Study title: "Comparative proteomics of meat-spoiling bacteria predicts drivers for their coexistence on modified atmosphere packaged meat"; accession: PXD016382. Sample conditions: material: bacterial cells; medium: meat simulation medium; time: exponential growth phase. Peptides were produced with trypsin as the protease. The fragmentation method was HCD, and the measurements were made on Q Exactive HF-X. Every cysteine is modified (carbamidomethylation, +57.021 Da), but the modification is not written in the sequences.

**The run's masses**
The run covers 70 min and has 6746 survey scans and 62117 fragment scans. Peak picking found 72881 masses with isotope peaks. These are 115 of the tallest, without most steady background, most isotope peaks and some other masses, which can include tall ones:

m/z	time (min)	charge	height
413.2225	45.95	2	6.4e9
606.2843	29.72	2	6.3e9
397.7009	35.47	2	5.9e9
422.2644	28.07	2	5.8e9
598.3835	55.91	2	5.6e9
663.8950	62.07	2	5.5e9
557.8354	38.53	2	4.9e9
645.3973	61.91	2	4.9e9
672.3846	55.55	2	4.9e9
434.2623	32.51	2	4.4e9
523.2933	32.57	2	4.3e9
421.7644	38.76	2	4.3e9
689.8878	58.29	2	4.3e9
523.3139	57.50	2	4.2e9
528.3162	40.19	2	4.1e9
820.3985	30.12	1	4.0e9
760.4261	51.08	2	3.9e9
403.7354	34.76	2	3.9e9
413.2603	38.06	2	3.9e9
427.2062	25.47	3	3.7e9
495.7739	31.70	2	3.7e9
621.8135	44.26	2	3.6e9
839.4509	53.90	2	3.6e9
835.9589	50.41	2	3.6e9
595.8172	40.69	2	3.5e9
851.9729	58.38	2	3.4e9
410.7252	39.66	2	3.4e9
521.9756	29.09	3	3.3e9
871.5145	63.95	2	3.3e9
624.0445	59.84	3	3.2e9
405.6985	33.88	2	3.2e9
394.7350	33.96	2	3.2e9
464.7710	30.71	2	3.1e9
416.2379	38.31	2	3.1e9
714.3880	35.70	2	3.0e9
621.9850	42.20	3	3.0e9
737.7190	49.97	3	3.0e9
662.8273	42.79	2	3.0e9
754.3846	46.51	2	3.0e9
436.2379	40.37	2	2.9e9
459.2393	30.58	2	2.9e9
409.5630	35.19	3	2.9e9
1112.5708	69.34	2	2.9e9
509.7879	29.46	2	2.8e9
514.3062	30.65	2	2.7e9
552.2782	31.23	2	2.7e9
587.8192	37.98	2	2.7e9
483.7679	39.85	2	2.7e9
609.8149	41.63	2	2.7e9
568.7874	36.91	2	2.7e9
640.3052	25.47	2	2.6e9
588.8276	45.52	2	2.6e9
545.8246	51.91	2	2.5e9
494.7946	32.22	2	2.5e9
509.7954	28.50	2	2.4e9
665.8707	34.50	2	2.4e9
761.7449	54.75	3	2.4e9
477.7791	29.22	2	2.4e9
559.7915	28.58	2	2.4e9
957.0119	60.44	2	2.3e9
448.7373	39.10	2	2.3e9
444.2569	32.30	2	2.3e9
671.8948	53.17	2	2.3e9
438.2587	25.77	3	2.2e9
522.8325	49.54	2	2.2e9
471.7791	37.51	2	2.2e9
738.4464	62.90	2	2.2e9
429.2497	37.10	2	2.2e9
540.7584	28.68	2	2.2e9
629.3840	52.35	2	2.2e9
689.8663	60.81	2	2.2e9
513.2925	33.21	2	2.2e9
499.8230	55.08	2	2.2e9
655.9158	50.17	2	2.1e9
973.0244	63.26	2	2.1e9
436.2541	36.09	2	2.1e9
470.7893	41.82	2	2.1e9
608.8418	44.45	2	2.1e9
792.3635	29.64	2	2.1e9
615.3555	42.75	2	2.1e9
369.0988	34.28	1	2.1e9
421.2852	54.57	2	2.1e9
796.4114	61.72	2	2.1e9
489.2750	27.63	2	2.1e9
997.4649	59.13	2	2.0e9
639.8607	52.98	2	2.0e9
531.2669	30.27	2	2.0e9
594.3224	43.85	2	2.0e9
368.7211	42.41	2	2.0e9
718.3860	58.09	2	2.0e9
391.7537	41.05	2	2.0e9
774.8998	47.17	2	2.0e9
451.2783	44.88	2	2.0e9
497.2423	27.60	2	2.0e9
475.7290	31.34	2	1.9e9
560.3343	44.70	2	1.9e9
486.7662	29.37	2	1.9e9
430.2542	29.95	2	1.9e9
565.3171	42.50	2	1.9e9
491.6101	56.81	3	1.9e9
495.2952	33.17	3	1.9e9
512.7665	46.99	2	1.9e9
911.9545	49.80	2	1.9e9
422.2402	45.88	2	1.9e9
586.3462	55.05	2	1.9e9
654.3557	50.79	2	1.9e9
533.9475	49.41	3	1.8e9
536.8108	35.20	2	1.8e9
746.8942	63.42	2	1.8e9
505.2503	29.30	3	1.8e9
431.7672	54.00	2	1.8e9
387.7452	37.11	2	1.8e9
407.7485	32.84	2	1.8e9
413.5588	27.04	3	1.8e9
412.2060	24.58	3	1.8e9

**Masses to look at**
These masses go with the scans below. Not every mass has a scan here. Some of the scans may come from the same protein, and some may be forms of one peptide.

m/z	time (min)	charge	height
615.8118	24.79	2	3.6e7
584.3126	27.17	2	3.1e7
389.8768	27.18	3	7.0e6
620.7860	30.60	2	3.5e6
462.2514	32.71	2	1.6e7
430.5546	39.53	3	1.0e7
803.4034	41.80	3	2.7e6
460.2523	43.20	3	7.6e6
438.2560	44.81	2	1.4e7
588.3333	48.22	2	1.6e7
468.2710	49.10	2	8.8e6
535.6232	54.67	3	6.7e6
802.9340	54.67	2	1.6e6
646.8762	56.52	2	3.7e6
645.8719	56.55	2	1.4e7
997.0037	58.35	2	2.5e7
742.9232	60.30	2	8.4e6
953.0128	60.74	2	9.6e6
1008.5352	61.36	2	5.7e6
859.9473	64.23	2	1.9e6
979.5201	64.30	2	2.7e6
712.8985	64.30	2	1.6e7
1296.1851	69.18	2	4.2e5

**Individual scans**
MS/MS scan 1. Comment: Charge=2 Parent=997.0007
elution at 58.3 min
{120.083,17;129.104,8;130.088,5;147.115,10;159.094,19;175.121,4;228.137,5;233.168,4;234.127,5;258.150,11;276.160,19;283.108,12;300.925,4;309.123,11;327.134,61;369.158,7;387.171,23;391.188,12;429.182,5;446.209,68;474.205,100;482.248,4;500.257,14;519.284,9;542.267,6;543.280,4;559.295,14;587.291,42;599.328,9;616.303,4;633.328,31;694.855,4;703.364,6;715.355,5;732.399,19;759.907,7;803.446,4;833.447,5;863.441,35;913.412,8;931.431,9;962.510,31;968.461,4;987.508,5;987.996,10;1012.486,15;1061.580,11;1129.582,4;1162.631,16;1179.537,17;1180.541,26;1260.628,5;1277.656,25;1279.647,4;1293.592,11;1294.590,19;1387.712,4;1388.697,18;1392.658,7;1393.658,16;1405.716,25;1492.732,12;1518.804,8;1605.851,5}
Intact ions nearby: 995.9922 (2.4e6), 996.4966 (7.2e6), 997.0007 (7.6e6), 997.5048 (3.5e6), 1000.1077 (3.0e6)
Sequence: EAWIVVNPDEFSNDISR with an M+2 precursor 55%; or EAWIVVN(deam)PDEFSNDISR with an M+1 precursor 5%; or EAWIVVNPDEFSN(deam)DISR with an M+1 precursor 5%
Either deamidation, or the instrument picked a heavier isotope.
Identified fragments, taking the likeliest candidate: imm(F) 120.083; imm(W) 159.094; y1 175.121; b3-H2O 369.158; b3 387.171; b4-H2O 482.248; b4 500.257; y5-NH3 587.291; b5 599.328; y10 1179.537; y10 13C 1180.541; y11 1293.592; y11 13C 1294.590; y12 1392.658; y12 13C 1393.658

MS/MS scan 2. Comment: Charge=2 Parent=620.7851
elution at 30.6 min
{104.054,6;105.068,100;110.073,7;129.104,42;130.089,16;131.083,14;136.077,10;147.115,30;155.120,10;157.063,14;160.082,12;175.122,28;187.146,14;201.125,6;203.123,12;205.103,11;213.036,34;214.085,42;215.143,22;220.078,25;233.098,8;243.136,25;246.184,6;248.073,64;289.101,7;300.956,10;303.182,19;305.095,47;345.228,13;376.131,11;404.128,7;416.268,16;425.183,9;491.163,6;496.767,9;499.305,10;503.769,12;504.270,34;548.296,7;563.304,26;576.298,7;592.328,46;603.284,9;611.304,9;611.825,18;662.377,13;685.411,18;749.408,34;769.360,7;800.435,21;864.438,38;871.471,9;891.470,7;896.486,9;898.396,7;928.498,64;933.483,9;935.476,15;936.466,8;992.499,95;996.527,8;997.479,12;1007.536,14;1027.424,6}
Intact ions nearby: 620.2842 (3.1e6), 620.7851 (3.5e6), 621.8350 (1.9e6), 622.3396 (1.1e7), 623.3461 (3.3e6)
Sequence: SCGADSVM(ox)IQR with an M+1 precursor 99%
Identified fragments: imm(M) 104.054; y1 175.122; a2 220.078; b2 248.073; CGA internal 289.101; y2 303.182; b3 305.095; b4 376.131; CGAD internal 404.128; y3 416.268; b5 491.163; y4-CH4SO 499.305; y4 563.304; y5 662.377; y6-CH4SO 685.411; y6 749.408; y7-CH4SO 800.435; y7 864.438; y8-CH4SO 871.471; y9-CH4SO 928.498; y8 935.476; y9 992.499

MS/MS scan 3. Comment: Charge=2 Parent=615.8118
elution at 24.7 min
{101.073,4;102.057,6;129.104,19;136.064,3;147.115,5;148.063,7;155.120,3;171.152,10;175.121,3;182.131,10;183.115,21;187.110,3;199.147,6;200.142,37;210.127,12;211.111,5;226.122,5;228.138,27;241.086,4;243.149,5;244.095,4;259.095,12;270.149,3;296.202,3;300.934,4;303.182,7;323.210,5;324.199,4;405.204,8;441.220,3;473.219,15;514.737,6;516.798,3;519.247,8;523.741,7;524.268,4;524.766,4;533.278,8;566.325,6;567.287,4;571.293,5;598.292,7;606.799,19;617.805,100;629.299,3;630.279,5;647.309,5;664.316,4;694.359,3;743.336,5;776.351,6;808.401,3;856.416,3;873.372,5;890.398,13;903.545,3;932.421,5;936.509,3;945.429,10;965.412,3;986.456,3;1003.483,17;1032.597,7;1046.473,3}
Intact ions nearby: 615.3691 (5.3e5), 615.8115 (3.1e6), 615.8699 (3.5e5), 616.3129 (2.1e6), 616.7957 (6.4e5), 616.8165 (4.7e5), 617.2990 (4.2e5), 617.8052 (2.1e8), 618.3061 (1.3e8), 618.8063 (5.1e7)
Sequence: QVINEQNKEE 99%
Identified fragments: a1 101.073; imm(E) 102.057; y1 148.063; a2 200.142; b2-H2O 210.127; b2-NH3 211.111; b2 228.138; NK internal 243.149; NE internal 244.095; y2-H2O 259.095; b3-H2O 323.210; b3-NH3 324.199; y3 405.204; y4 519.247; b9-H2O++ 533.278; b5-NH3 567.287; precursor-H2O++ 606.799; y5-H2O 629.299; y5-NH3 630.279; y5 647.309; b6-H2O 694.359; y6 776.351; b7-H2O 808.401; y7-NH3 873.372; y7 890.398; b8-H2O 936.509; y8-NH3 986.456; y8 1003.483

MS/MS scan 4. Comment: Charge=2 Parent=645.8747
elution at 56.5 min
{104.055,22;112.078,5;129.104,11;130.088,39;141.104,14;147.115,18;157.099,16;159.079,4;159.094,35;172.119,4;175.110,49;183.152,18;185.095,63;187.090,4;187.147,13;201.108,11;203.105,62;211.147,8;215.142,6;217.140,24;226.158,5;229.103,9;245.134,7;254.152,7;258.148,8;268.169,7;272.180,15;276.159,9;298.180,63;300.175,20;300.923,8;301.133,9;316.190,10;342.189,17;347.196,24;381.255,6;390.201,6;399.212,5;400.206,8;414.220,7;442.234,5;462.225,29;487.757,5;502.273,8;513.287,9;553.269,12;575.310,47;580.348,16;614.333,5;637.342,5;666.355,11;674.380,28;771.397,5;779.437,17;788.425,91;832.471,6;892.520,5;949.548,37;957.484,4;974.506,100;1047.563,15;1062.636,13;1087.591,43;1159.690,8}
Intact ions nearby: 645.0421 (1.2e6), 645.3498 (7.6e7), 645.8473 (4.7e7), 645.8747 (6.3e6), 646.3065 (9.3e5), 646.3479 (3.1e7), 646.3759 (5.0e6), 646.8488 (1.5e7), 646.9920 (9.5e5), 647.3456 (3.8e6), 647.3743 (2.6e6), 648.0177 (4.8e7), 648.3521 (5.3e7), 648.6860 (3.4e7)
Sequence: MPIGILLYNEK 90%
Identified fragments: imm(M) 104.055; y1-H2O 129.104; y1-NH3 130.088; y1 147.115; a2 201.108; b2 229.103; y2-H2O 258.148; PIG internal 268.169; y2 276.159; b3 342.189; PIGI internal 381.255; y3 390.201; b4 399.212; y4 553.269; y10++ 580.348; y5 666.355; y6 779.437; y7 892.520; y8 949.548; y9 1062.636; y10 1159.690
Likely co-fragmented peptide: TTLWNVLDAEK (2+), giving b2 203.105; b3 316.190; y3 347.196; y4 462.225; b4 502.273; y5 575.310; y6 674.380; y7 788.425; y8 974.506; y9 1087.591

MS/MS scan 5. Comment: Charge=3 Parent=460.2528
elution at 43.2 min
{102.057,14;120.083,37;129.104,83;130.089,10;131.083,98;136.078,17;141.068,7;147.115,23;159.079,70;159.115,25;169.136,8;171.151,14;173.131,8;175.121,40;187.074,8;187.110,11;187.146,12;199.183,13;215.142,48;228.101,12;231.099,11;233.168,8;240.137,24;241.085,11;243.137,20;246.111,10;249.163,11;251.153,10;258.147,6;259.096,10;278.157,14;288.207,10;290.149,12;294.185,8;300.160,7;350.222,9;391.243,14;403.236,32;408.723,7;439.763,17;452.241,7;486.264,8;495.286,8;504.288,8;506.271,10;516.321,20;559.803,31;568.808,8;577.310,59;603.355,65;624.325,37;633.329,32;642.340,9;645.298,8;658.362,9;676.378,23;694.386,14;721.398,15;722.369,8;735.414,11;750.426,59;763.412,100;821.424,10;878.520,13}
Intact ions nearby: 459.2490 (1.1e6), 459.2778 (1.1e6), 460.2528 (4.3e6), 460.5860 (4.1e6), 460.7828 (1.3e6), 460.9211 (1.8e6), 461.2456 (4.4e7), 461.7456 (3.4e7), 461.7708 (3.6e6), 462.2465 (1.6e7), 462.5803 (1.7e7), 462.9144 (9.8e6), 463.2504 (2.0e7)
Sequence: IEEEKFSIIDR 99%
Identified fragments: imm(E) 102.057; imm(F) 120.083; y1 175.121; a2 215.142; b2 243.137; y2 290.149; y3 403.236; y7++ 439.763; y8-H2O++ 495.286; y8++ 504.288; y4 516.321; y9-H2O++ 559.803; y9++ 568.808; y5 603.355; y10-H2O++ 624.325; y10++ 633.329; y6 750.426; y7 878.520
Likely co-fragmented peptide: SASVADLMK (2+), giving y1 147.115; b2 159.079; b3 246.111; y2 278.157; y3 391.243; y4 506.271; y5 577.310; y6 676.378; y7 763.412

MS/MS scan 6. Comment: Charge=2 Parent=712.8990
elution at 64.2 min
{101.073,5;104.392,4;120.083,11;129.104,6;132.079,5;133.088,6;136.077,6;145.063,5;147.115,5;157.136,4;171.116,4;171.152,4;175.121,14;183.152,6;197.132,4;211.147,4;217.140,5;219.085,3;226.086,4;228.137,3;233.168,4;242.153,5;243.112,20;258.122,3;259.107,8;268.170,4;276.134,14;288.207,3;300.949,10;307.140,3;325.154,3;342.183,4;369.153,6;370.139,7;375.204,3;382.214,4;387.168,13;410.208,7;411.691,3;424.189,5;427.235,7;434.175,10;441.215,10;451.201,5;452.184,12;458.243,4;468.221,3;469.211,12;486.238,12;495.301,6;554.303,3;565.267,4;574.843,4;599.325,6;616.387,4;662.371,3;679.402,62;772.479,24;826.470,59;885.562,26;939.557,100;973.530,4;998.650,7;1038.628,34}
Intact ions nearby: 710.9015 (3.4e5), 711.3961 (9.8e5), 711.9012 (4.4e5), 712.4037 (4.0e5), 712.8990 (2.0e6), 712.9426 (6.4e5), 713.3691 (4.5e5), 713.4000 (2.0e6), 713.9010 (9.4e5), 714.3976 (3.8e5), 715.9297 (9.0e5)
Sequence: GSNQVLFPFFIR 99%
Identified fragments: imm(Q) 101.073; imm(F) 120.083; b2 145.063; y1 175.121; QV internal 228.137; NQ internal 243.112; b3 259.107; y2 288.207; NQV internal 342.183; b4-H2O 369.153; b4-NH3 370.139; b4 387.168; a5 458.243; b5-NH3 469.211; b5 486.238; b6 599.325; y5-NH3 662.371; y5 679.402; y6 826.470; y7 939.557; y8 1038.628
Likely co-fragmented peptide: LGANAILGVSIAVAR (2+), giving b2 171.116; b3 242.153; b5 427.235; y6 616.387; y8 772.479; y9 885.562; y10 998.650

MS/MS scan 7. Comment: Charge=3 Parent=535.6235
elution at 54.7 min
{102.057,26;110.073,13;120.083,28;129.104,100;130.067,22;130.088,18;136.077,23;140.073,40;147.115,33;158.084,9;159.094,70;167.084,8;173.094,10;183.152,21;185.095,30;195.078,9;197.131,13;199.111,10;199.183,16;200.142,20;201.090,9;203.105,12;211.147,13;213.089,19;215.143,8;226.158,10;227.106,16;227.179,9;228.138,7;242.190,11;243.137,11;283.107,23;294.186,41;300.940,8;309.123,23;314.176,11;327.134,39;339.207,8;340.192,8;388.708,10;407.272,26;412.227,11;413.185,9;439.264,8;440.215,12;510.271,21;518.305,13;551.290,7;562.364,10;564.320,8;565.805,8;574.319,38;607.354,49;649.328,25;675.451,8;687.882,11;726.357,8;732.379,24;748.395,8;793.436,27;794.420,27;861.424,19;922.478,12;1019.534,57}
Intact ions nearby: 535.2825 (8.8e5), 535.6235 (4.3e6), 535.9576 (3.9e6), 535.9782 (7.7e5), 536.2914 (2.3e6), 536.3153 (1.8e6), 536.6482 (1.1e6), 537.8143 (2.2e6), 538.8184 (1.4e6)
Sequence: ETNLKPEWAELFK 99%
Identified fragments: a1 102.057; imm(F) 120.083; y1-H2O 129.104; y1-NH3 130.088; y1 147.115; imm(W) 159.094; AE-CO internal 173.094; PE-CO internal 199.111; NL-CO internal 200.142; AE internal 201.090; a2 203.105; b2-H2O 213.089; EL-CO internal 215.143; KP internal 226.158; PE internal 227.106; NL internal 228.138; LK internal 242.190; EL internal 243.137; y2 294.186; AEL internal 314.176; b3-H2O 327.134; y6-NH3++ 388.708; y3 407.272; PEW internal 413.185; b4-H2O 440.215; y8++ 510.271; y4-H2O 518.305; y9-NH3++ 565.805; y9++ 574.319; y5 607.354; y11++ 687.882; PEWAEL internal 726.357; y6 793.436; b7-H2O 794.420; y7 922.478; y8 1019.534

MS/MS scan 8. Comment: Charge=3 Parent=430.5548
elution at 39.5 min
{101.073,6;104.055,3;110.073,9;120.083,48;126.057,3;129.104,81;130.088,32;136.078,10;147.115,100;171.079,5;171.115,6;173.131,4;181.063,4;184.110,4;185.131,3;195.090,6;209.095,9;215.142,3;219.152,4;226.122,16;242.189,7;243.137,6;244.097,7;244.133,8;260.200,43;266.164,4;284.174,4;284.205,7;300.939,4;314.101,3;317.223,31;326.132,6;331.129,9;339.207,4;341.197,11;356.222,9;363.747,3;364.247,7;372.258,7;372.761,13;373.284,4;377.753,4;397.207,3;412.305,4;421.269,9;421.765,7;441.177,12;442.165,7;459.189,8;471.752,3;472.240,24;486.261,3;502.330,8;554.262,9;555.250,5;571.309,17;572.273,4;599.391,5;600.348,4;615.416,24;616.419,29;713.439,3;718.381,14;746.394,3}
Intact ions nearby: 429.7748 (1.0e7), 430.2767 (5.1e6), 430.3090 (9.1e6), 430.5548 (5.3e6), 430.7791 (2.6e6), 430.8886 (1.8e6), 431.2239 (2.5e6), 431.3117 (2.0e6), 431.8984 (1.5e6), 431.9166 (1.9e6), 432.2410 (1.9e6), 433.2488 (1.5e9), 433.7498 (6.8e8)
Sequence: QSDQIFVMGHK 99%
Identified fragments: a1 101.073; imm(M) 104.055; imm(H) 110.073; imm(F) 120.083; y1-H2O 129.104; y1-NH3 130.088; y1 147.115; GH internal 195.090; DQ internal 244.097; y2-H2O 266.164; y2 284.174; b3-NH3 314.101; MGH internal 326.132; b3 331.129; y3 341.197; b4-H2O 441.177; b4-NH3 442.165; b4 459.189; y8-NH3++ 471.752; y4 472.240; b5-H2O 554.262; b5-NH3 555.250; y5 571.309; b5 572.273; y6 718.381
Likely co-fragmented peptide: DKLELLK (2+), giving b2 244.133; y2 260.200; y3 373.284; b4 486.261; y4 502.330; y5 615.416

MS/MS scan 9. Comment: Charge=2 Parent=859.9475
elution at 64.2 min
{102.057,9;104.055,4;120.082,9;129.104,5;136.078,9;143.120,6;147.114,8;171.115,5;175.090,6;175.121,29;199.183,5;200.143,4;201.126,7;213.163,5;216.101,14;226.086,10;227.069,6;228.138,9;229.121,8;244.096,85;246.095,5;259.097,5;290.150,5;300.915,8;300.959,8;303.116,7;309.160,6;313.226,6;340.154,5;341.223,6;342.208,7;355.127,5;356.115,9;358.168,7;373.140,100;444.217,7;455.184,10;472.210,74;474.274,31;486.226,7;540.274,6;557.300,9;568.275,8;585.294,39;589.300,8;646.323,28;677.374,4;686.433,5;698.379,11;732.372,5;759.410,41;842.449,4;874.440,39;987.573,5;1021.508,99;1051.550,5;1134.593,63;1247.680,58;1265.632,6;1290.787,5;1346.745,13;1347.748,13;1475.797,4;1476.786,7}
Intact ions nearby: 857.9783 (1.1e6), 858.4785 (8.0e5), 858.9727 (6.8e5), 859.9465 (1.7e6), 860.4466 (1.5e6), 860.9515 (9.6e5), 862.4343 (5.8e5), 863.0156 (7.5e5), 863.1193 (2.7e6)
Sequence: NEEVLIFDIGDALDR 99%
Identified fragments: imm(E) 102.057; imm(F) 120.082; IG-CO internal 143.120; IG internal 171.115; y1 175.121; EV-CO internal 201.126; VL internal 213.163; a2 216.101; b2-H2O 226.086; b2-NH3 227.069; EV internal 229.121; b2 244.096; EE internal 259.097; y2 290.150; EEV-H2O internal 340.154; EVL internal 342.208; b3-H2O 355.127; b3-NH3 356.115; EEV internal 358.168; b3 373.140; a4 444.217; b4-NH3 455.184; b4 472.210; y4 474.274; a5 557.300; b5-NH3 568.275; b5 585.294; y5 589.300; y6 646.323; b6 698.379; y7 759.410; y8 874.440; y9 1021.508; y10 1134.593; y11 1247.680; y12 1346.745; y12 13C 1347.748; y13 1475.797

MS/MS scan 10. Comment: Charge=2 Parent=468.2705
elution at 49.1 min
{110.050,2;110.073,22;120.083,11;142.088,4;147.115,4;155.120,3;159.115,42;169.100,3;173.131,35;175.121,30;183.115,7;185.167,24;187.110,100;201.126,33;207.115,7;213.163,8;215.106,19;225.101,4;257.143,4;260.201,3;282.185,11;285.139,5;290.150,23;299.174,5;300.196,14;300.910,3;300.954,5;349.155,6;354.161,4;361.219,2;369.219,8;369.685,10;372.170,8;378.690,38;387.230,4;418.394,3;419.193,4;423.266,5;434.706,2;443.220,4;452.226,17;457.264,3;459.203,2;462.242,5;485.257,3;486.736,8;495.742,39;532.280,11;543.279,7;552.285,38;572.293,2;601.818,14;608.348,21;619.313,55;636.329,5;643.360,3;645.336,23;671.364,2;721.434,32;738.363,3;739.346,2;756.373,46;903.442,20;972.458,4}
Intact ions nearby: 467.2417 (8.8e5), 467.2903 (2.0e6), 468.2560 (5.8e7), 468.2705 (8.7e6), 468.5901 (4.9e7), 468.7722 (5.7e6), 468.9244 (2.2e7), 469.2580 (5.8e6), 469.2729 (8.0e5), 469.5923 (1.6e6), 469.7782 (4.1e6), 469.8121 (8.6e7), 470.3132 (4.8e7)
Sequence: DVLGQYLK 95%
Identified fragments: y1 147.115; a2 187.110; b2 215.106; y2 260.201; LGQ internal 299.174; a3 300.196; GQY internal 349.155; y6++ 361.219; y3 423.266; LGQY internal 462.242; y5 608.348; y6 721.434
Likely co-fragmented peptide: ISVISFHSLEDR (3+), giving y1 175.121; b2 201.126; y2 290.150; y3 419.193; y4 532.280; y5 619.313; y6 756.373; y7 903.442

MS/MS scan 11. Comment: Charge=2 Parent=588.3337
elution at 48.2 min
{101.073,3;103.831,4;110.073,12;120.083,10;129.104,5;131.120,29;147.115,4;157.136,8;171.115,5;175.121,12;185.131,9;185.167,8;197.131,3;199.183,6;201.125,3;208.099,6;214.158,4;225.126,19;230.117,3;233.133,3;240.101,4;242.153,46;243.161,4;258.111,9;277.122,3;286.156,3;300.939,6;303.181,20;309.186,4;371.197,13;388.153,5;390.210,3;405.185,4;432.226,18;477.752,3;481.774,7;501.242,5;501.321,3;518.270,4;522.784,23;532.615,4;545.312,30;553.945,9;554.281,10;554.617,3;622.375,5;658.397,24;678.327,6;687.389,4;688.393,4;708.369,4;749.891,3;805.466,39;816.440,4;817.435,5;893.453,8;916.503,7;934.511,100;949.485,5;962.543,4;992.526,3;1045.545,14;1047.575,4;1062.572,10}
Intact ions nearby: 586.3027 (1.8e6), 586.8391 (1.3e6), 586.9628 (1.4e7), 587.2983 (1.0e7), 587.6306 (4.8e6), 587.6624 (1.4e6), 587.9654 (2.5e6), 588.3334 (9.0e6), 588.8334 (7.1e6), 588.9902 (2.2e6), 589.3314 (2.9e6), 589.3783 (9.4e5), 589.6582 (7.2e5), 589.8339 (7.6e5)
Sequence: IQEFLLEQR 99%
Identified fragments: imm(Q) 101.073; imm(F) 120.083; y1 175.121; a2 214.158; b2-NH3 225.126; QE-CO internal 230.117; QE-H2O internal 240.101; b2 242.153; QE internal 258.111; EF internal 277.122; y2-NH3 286.156; y2 303.181; b3 371.197; EFL internal 390.210; QEF internal 405.185; y3 432.226; b4-NH3 501.242; b4 518.270; y8-H2O++ 522.784; y4 545.312; y5 658.397; y6 805.466; y7-H2O 916.503; y7 934.511; y8-NH3 1045.545; y8 1062.572

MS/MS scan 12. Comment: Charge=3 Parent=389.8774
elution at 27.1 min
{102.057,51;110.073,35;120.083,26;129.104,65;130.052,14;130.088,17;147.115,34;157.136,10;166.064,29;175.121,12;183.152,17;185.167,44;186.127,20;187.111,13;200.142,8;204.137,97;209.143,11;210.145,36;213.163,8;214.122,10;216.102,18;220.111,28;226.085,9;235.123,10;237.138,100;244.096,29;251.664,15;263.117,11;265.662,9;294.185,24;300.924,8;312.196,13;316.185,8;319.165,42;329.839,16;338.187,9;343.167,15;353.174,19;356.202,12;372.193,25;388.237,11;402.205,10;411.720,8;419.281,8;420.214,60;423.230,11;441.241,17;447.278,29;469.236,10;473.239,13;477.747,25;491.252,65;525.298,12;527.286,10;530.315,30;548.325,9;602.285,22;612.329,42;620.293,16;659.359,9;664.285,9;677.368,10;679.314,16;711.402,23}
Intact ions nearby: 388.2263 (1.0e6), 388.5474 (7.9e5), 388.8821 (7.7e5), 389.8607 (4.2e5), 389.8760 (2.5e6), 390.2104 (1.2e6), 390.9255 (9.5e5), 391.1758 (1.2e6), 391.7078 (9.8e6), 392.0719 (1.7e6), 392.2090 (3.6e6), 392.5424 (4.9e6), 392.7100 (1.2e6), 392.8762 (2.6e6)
Sequence: VHPLTEATDGK 99%
Identified fragments: imm(E) 102.057; imm(H) 110.073; y1-H2O 129.104; y1-NH3 130.088; y1 147.115; y2-H2O 186.127; y2-NH3 187.111; y2 204.137; a2 209.143; HP internal 235.123; b2 237.138; b5-H2O++ 265.662; PLT-H2O internal 294.185; PLT internal 312.196; b3-H2O 316.185; y3 319.165; y4-H2O 402.205; a4 419.281; y4 420.214; PLTE internal 441.241; b4 447.278; y5-H2O 473.239; y5 491.252; b5-H2O 530.315; b5 548.325; y6-H2O 602.285; y6 620.293; b6-H2O 659.359; b6 677.368
Likely co-fragmented peptide: IVNEVSHVNR (3+), giving y1 175.121; b2 213.163; y3 388.237; y4 525.298; y5 612.329; y6 711.402

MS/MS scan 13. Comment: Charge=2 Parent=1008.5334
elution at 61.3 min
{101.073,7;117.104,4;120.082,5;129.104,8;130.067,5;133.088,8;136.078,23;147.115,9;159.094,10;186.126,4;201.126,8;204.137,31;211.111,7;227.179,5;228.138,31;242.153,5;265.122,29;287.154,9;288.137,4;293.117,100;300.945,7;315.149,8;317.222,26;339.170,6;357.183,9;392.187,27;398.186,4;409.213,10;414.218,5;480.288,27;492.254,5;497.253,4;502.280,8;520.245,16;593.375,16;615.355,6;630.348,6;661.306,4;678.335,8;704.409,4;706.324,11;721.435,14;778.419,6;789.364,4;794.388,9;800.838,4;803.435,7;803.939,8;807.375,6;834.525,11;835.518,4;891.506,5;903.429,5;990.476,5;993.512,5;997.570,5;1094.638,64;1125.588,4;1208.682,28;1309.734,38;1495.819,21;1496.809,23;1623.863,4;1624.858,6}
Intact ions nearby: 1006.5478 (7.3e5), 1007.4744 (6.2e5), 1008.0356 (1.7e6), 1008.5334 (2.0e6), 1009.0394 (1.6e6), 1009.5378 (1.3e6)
Sequence: YEVQWTNPYLQLYLGK with an M+1 precursor 99%
Identified fragments: imm(Q) 101.073; y1-H2O 129.104; imm(Y) 136.078; y1 147.115; imm(W) 159.094; y2-H2O 186.126; y2 204.137; VQ internal 228.138; LQ internal 242.153; a2 265.122; QW-CO internal 287.154; WT internal 288.137; b2 293.117; QW internal 315.149; y3 317.222; EVQ-H2O internal 339.170; EVQ internal 357.183; b3 392.187; VQW internal 414.218; y4 480.288; a4 492.254; b4 520.245; y5 593.375; PYLQL internal 615.355; a5 678.335; y6-NH3 704.409; b5 706.324; y6 721.435; PYLQLY internal 778.419; b6-H2O 789.364; y13-H2O++ 803.435; y13-H2O++ 13C 803.939; b6 807.375; y7 834.525; y9 1094.638; y10 1208.682; y11 1309.734; y12 1495.819; y12 13C 1496.809; y13 1623.863; y13 13C 1624.858

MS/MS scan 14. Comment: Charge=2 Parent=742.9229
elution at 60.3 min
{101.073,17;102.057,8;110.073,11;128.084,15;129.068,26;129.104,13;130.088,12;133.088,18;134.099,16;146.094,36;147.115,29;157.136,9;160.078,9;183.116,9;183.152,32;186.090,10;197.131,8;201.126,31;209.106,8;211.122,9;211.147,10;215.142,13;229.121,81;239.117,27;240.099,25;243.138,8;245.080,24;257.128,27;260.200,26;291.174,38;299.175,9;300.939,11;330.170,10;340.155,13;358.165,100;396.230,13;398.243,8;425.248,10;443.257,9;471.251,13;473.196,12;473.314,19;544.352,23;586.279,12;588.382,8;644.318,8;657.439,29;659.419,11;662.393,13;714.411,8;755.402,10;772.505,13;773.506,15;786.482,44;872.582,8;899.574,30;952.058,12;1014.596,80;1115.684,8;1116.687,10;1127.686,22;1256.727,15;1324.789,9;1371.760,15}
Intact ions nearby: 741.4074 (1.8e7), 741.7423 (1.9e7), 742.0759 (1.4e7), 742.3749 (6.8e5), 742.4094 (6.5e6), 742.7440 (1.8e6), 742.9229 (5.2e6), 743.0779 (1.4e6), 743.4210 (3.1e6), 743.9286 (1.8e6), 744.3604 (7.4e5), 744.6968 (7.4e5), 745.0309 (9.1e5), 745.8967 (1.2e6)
Sequence: IDEIDLELANVIK 99%
Identified fragments: imm(E) 102.057; y1-H2O 129.104; y1-NH3 130.088; y1 147.115; AN internal 186.090; a2 201.126; EI-CO internal 215.142; b2 229.121; EI internal 243.138; DE internal 245.080; y2 260.200; LAN internal 299.175; a3 330.170; b3-H2O 340.155; b3 358.165; LANV internal 398.243; a4 443.257; b4 471.251; DEID internal 473.196; y4 473.314; y5 544.352; b5 586.279; y6 657.439; y7 786.482; y8 899.574; y9 1014.596; y10 1127.686; y11 1256.727; y12 1371.760

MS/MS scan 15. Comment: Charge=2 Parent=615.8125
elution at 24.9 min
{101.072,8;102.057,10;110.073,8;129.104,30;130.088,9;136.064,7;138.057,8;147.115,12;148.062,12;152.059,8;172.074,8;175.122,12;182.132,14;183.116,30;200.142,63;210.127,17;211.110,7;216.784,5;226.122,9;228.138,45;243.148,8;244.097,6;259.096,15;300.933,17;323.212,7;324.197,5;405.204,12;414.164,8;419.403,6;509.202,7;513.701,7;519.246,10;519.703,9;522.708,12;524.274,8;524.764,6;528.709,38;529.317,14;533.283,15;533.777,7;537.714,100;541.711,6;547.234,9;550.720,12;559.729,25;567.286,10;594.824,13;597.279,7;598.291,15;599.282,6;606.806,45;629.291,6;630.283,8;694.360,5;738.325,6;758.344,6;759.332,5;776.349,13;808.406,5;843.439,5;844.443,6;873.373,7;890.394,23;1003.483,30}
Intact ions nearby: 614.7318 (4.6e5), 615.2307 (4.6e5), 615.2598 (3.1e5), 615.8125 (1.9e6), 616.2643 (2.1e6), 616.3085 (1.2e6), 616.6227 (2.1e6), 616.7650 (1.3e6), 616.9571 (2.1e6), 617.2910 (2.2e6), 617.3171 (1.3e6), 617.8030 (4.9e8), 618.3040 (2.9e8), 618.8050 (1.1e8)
The same precursor as scan 3 and at about the same time. Shared peaks include that scan's b2, y1, y3, y4, y6, y7 and y8.
Sequence: QVINEQNKEE 99%
Identified fragments: a1 101.072; imm(E) 102.057; y1 148.062; a2 200.142; b2-H2O 210.127; b2-NH3 211.110; b2 228.138; y2-H2O 259.096; b3-H2O 323.212; b3-NH3 324.197; y3 405.204; y4 519.246; b9-H2O++ 533.283; b9-NH3++ 533.777; b5-NH3 567.286; precursor-H2O++ 606.806; y5-H2O 629.291; y5-NH3 630.283; b6-H2O 694.360; y6-H2O 758.344; y6-NH3 759.332; y6 776.349; b7-H2O 808.406; y7-NH3 873.373; y7 890.394; y8 1003.483

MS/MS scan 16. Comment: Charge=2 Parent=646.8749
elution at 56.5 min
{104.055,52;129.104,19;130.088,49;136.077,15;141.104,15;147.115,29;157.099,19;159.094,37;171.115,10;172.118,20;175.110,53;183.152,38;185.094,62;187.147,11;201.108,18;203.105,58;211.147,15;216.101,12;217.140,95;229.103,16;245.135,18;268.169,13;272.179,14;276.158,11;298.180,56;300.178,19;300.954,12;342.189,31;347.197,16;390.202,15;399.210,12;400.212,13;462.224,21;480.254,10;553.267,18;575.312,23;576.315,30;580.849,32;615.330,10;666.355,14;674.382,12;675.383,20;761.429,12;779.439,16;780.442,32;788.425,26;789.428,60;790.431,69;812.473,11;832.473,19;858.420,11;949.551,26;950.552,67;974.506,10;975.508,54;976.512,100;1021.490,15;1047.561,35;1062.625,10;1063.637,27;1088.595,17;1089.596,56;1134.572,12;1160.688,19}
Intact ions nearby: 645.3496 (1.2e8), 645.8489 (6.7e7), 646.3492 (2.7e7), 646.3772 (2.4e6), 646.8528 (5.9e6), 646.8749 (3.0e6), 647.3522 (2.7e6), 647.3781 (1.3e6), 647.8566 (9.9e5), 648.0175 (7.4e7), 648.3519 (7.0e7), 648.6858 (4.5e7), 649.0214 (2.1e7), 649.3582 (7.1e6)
Sequence: MPIGILLYNEK with an M+2 precursor 99%
Identified fragments: imm(M) 104.055; y1-H2O 129.104; y1-NH3 130.088; imm(Y) 136.077; y1 147.115; a2 201.108; b2 229.103; y2 276.158; b3 342.189; y3 390.202; b4 399.210; y4 553.267; y5 666.355; y6-H2O 761.429; y6 779.439; y6 13C 780.442; y8 949.551; y8 13C 950.552; y9 1062.625; y9 13C 1063.637

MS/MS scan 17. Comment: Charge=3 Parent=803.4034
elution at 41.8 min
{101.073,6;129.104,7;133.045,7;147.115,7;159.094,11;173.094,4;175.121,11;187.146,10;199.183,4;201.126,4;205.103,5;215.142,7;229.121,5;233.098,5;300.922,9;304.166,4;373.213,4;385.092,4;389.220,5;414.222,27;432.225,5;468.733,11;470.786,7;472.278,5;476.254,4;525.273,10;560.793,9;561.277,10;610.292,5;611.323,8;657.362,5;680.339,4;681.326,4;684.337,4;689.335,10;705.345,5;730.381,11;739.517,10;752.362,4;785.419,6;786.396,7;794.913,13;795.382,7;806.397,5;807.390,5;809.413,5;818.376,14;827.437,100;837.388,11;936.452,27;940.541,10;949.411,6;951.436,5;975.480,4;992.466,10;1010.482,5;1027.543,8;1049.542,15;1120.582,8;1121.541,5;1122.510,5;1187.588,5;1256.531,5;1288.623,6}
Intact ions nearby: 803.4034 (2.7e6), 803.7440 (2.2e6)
Sequence: IQHEEAEVIATCSLPPTANEAK 90%
Identified fragments: imm(Q) 101.073; y1-H2O 129.104; imm(C(cam)) 133.045; y1 147.115; AT internal 173.094; y2-NH3 201.126; EV internal 229.121; y8++ 414.222; b8++ 468.733; b9++ 525.273; b10++ 560.793; PPTANE internal 610.292; b11++ 611.323; y13++ 680.339; y7 730.381; y8 827.437; b7 837.388; b8 936.452; y10 1027.543; b9 1049.542; b10 1120.582; y11 1187.588; y12 1288.623

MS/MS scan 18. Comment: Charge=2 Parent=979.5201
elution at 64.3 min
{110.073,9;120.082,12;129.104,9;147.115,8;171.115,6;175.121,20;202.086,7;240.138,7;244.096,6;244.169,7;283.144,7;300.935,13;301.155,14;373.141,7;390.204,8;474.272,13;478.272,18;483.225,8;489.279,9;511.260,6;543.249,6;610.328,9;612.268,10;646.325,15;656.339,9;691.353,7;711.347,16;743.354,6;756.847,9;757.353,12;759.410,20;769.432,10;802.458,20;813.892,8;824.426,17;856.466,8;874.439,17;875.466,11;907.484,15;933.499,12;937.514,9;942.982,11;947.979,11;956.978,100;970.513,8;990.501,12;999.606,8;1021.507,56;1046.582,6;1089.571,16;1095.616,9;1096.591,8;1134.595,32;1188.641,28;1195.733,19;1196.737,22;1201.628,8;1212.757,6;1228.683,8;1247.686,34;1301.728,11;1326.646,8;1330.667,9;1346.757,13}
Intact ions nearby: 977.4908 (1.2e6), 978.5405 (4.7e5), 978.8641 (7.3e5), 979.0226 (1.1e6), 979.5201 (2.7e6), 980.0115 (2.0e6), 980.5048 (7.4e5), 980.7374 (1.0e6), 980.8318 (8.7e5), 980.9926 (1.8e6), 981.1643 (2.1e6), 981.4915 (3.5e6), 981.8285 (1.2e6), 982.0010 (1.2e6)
Relative to scan 9, the neutral mass is about 239.15 Da heavier. Shared peaks include scan 9's y4, y6, y7, y8, y9, y10, y11 and y12. Shifted by that mass: scan 9's b4 to 711.347 (b6 here), b5 to 824.426 (b7 here), b6 to 937.514 (b8 here).
Sequence: (pyro)-QKNEEVLIFDIGDALDR 90%
Identified fragments: imm(F) 120.082; y1 175.121; b2 240.138; GDA internal 244.096; NEE internal 373.141; y4 474.272; b4 483.225; LIFD internal 489.279; y9++ 511.260; b5 612.268; y6 646.325; b6 711.347; y7 759.410; b7 824.426; y8 874.439; b8 937.514; precursor-H2O++ 970.513; y9 1021.507; y10 1134.595; y11 1247.686; y12 1346.757
Likely co-fragmented peptide: VAEQDLIVVDALNFDAPK (2+), giving y1 147.115; b2 171.115; y2 244.169; b5 543.249; b6 656.339; y6 691.353; y9 990.501; y10 1089.571; y11 1188.641; y12 1301.728

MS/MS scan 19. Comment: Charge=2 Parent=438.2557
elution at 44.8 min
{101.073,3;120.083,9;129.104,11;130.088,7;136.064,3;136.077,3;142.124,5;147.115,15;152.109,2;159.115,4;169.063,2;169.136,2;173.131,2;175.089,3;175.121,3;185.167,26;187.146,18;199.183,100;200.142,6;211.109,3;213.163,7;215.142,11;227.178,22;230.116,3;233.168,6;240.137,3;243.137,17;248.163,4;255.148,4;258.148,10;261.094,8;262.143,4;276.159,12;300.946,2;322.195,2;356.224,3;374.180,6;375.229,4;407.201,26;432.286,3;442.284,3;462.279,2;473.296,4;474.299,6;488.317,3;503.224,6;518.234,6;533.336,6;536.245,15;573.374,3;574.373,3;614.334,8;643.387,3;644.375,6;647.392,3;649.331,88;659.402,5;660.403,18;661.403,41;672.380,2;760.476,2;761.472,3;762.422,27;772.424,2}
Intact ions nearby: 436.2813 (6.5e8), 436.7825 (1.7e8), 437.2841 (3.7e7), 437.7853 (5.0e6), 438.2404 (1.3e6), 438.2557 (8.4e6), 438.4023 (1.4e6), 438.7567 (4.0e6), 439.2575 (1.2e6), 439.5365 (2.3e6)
Sequence: LILEMEK 99%
Identified fragments: y1-H2O 129.104; y1-NH3 130.088; y1 147.115; a2 199.183; LE-CO internal 215.142; b2 227.178; LE internal 243.137; y2-H2O 258.148; EM internal 261.094; y2 276.159; ILE internal 356.224; LEM internal 374.180; y3 407.201; LEME internal 503.224; y4-H2O 518.234; y4 536.245; y5 649.331; y6 762.422

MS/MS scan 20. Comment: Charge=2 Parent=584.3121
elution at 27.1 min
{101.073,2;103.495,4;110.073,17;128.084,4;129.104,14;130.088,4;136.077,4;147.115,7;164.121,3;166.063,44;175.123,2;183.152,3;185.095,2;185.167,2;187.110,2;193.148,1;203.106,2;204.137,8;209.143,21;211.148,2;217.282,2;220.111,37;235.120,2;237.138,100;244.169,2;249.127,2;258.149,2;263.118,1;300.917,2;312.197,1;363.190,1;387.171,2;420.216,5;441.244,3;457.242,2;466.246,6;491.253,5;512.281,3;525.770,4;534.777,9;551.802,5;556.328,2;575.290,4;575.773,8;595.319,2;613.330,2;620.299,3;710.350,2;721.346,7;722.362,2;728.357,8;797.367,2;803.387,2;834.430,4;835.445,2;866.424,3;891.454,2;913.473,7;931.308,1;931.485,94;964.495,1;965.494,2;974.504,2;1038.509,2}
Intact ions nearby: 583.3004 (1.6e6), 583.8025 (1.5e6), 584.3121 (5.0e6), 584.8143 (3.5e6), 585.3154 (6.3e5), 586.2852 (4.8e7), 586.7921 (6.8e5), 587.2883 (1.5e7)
The same neutral mass as scan 12, at another charge and at about the same time. Shared peaks include scan 12's b2, y1, y2, y4, y5 and y6.
Sequence: VHPLTEATDGK 99%
Identified fragments: imm(H) 110.073; y1-H2O 129.104; y1-NH3 130.088; y1 147.115; PL-CO internal 183.152; y2-NH3 187.110; y2 204.137; a2 209.143; PL internal 211.148; HP internal 235.120; b2 237.138; PLT internal 312.197; y4 420.216; y9-H2O++ 457.242; y9++ 466.246; y5 491.253; PLTEA internal 512.281; y10-H2O++ 525.770; y10++ 534.777; PLTEAT internal 613.330; y6 620.299; y7 721.346; y8 834.430; y9-H2O 913.473; y9 931.485; b9 964.495

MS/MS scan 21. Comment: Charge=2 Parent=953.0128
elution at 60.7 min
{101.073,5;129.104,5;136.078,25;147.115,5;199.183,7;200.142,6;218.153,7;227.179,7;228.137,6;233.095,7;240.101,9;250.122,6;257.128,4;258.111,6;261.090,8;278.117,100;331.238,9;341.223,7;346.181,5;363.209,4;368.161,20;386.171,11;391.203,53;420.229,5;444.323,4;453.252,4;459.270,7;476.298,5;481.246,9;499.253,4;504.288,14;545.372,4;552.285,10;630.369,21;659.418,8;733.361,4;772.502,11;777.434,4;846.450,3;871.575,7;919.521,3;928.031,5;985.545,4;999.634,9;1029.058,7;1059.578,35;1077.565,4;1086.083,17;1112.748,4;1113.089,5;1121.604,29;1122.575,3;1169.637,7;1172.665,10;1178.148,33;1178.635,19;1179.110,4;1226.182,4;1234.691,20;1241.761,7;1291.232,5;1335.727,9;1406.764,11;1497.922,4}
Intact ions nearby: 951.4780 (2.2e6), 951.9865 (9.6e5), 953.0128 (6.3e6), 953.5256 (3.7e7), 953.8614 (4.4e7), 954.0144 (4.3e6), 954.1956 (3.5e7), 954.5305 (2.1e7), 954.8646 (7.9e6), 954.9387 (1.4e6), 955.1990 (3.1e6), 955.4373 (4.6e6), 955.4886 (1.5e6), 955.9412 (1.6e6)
Sequence: EQQIAYLPNAFPISWK 99%
Identified fragments: imm(Q) 101.073; y1-H2O 129.104; imm(Y) 136.078; y1 147.115; b2-H2O 240.101; b2 258.111; b3-H2O 368.161; b3 386.171; y3 420.229; b4-H2O 481.246; b4 499.253; b5-H2O 552.285; y5 630.369; b6 733.361; y6 777.434; b7 846.450; y9 1059.578; y10 1172.665; y11 1335.727; y12 1406.764

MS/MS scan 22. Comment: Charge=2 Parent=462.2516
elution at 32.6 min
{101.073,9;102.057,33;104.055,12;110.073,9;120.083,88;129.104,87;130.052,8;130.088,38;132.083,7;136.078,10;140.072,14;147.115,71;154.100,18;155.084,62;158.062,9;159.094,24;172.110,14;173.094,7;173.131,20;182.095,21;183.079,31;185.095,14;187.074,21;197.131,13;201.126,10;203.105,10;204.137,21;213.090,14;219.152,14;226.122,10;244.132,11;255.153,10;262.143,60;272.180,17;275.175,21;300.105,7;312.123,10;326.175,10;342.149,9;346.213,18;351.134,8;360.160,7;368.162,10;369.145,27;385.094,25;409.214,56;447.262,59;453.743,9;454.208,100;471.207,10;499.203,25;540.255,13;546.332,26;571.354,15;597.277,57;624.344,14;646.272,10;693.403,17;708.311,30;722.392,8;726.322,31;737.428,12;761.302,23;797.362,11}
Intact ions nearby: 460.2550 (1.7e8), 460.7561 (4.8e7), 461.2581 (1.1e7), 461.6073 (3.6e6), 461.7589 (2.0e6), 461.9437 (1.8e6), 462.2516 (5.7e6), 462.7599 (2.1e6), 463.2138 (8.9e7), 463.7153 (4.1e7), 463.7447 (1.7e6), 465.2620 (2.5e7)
Sequence: ETFVTAAGK 99%
Identified fragments: a1 102.057; imm(F) 120.083; y1-H2O 129.104; y1-NH3 130.088; y1 147.115; a2 203.105; y2 204.137; b2-H2O 213.090; TAA-H2O internal 226.122; TAA internal 244.132; y3 275.175; y4 346.213; b3-H2O 360.160; y5 447.262; y6 546.332; y7 693.403
Likely co-fragmented peptide: QAEGMFDK (2+), giving y2 262.143; y3 409.214; y4 540.255; y5 597.277; y6 726.322; y7 797.362

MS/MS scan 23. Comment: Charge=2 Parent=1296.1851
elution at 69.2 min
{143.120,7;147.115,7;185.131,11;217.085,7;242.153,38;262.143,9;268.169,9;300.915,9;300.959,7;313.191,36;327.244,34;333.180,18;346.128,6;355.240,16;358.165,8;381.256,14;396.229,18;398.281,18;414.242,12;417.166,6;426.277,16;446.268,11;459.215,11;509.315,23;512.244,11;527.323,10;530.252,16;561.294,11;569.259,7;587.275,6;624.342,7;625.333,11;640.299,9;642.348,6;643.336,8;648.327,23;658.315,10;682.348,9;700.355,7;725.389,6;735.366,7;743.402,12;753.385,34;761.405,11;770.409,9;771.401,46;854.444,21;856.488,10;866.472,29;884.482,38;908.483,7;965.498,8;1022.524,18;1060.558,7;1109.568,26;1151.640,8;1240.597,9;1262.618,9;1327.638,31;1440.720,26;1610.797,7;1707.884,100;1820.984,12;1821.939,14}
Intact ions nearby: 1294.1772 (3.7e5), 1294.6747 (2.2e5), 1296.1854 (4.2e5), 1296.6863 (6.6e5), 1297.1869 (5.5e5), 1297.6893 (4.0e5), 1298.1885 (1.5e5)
Sequence: no peptide assigned

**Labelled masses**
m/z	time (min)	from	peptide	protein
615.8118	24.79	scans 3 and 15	QVINEQNKEE	Cyclic-di-AMP phosphodiesterase (A0A7Z8G5G7)
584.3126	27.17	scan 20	VHPLTEATDGK	Multifunctional 2',3'-cyclic-nucleotide 2'-phosphodiesterase/5'-nucleotidase/3'-nucleotidase (A0A7Z8G507)
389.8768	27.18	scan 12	VHPLTEATDGK	Multifunctional 2',3'-cyclic-nucleotide 2'-phosphodiesterase/5'-nucleotidase/3'-nucleotidase (A0A7Z8G507)
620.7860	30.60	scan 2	SCGADSVM(ox)IQR with an M+1 precursor	Cyclic-di-AMP phosphodiesterase (A0A7Z8G5G7)
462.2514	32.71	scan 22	ETFVTAAGK	Multifunctional 2',3'-cyclic-nucleotide 2'-phosphodiesterase/5'-nucleotidase/3'-nucleotidase (A0A7Z8G507)
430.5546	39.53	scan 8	QSDQIFVMGHK	Cyclic-di-AMP phosphodiesterase (A0A7Z8G5G7)
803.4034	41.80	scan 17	IQHEEAEVIATCSLPPTANEAK	Multifunctional 2',3'-cyclic-nucleotide 2'-phosphodiesterase/5'-nucleotidase/3'-nucleotidase (A0A7Z8G507)
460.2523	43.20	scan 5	IEEEKFSIIDR	Cyclic-di-AMP phosphodiesterase (A0A7Z8G5G7)
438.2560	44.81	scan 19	LILEMEK	Multifunctional 2',3'-cyclic-nucleotide 2'-phosphodiesterase/5'-nucleotidase/3'-nucleotidase (A0A7Z8G507)
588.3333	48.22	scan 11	IQEFLLEQR	Multifunctional 2',3'-cyclic-nucleotide 2'-phosphodiesterase/5'-nucleotidase/3'-nucleotidase (A0A7Z8G507)
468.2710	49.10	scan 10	DVLGQYLK	Multifunctional 2',3'-cyclic-nucleotide 2'-phosphodiesterase/5'-nucleotidase/3'-nucleotidase (A0A7Z8G507)
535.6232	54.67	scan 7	ETNLKPEWAELFK	Multifunctional 2',3'-cyclic-nucleotide 2'-phosphodiesterase/5'-nucleotidase/3'-nucleotidase (A0A7Z8G507)
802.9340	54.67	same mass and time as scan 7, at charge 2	ETNLKPEWAELFK	Multifunctional 2',3'-cyclic-nucleotide 2'-phosphodiesterase/5'-nucleotidase/3'-nucleotidase (A0A7Z8G507)
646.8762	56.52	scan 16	MPIGILLYNEK with an M+2 precursor	Cyclic-di-AMP phosphodiesterase (A0A7Z8G5G7)
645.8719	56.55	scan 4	MPIGILLYNEK	Cyclic-di-AMP phosphodiesterase (A0A7Z8G5G7)
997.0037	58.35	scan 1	EAWIVVNPDEFSNDISR with an M+2 precursor (uncertain)	Cyclic-di-AMP phosphodiesterase (A0A7Z8G5G7), if the peptide is right
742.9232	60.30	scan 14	IDEIDLELANVIK	Cyclic-di-AMP phosphodiesterase (A0A7Z8G5G7)
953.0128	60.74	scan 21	EQQIAYLPNAFPISWK	Multifunctional 2',3'-cyclic-nucleotide 2'-phosphodiesterase/5'-nucleotidase/3'-nucleotidase (A0A7Z8G507)
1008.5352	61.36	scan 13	YEVQWTNPYLQLYLGK with an M+1 precursor	Cyclic-di-AMP phosphodiesterase (A0A7Z8G5G7)
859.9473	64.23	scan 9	NEEVLIFDIGDALDR	Multifunctional 2',3'-cyclic-nucleotide 2'-phosphodiesterase/5'-nucleotidase/3'-nucleotidase (A0A7Z8G507)
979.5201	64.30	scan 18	(pyro)-QKNEEVLIFDIGDALDR	Multifunctional 2',3'-cyclic-nucleotide 2'-phosphodiesterase/5'-nucleotidase/3'-nucleotidase (A0A7Z8G507)
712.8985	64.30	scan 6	GSNQVLFPFFIR	Multifunctional 2',3'-cyclic-nucleotide 2'-phosphodiesterase/5'-nucleotidase/3'-nucleotidase (A0A7Z8G507)
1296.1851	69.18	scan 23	unknown	-

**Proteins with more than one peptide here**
- Scans 2, 3, 4, 5, 8, 13, 14, 15 and 16: 7 peptides of Cyclic-di-AMP phosphodiesterase (CKN69_02550, A0A7Z8G5G7). These scans cover residues 92-118, 126-138, 250-260, 347-357, 532-542 and 657-666 of its 666 residues. Scan 1 may belong here too.
- Scans 6, 7, 9, 10, 11, 12, 17, 18, 19, 20, 21 and 22: 11 peptides of Multifunctional 2',3'-cyclic-nucleotide 2'-phosphodiesterase/5'-nucleotidase/3'-nucleotidase (CKN69_05335, A0A7Z8G507). These scans cover residues 22-30, 35-62, 111-123, 215-223, 240-261, 276-291, 357-363 and 434-453 of its 459 residues.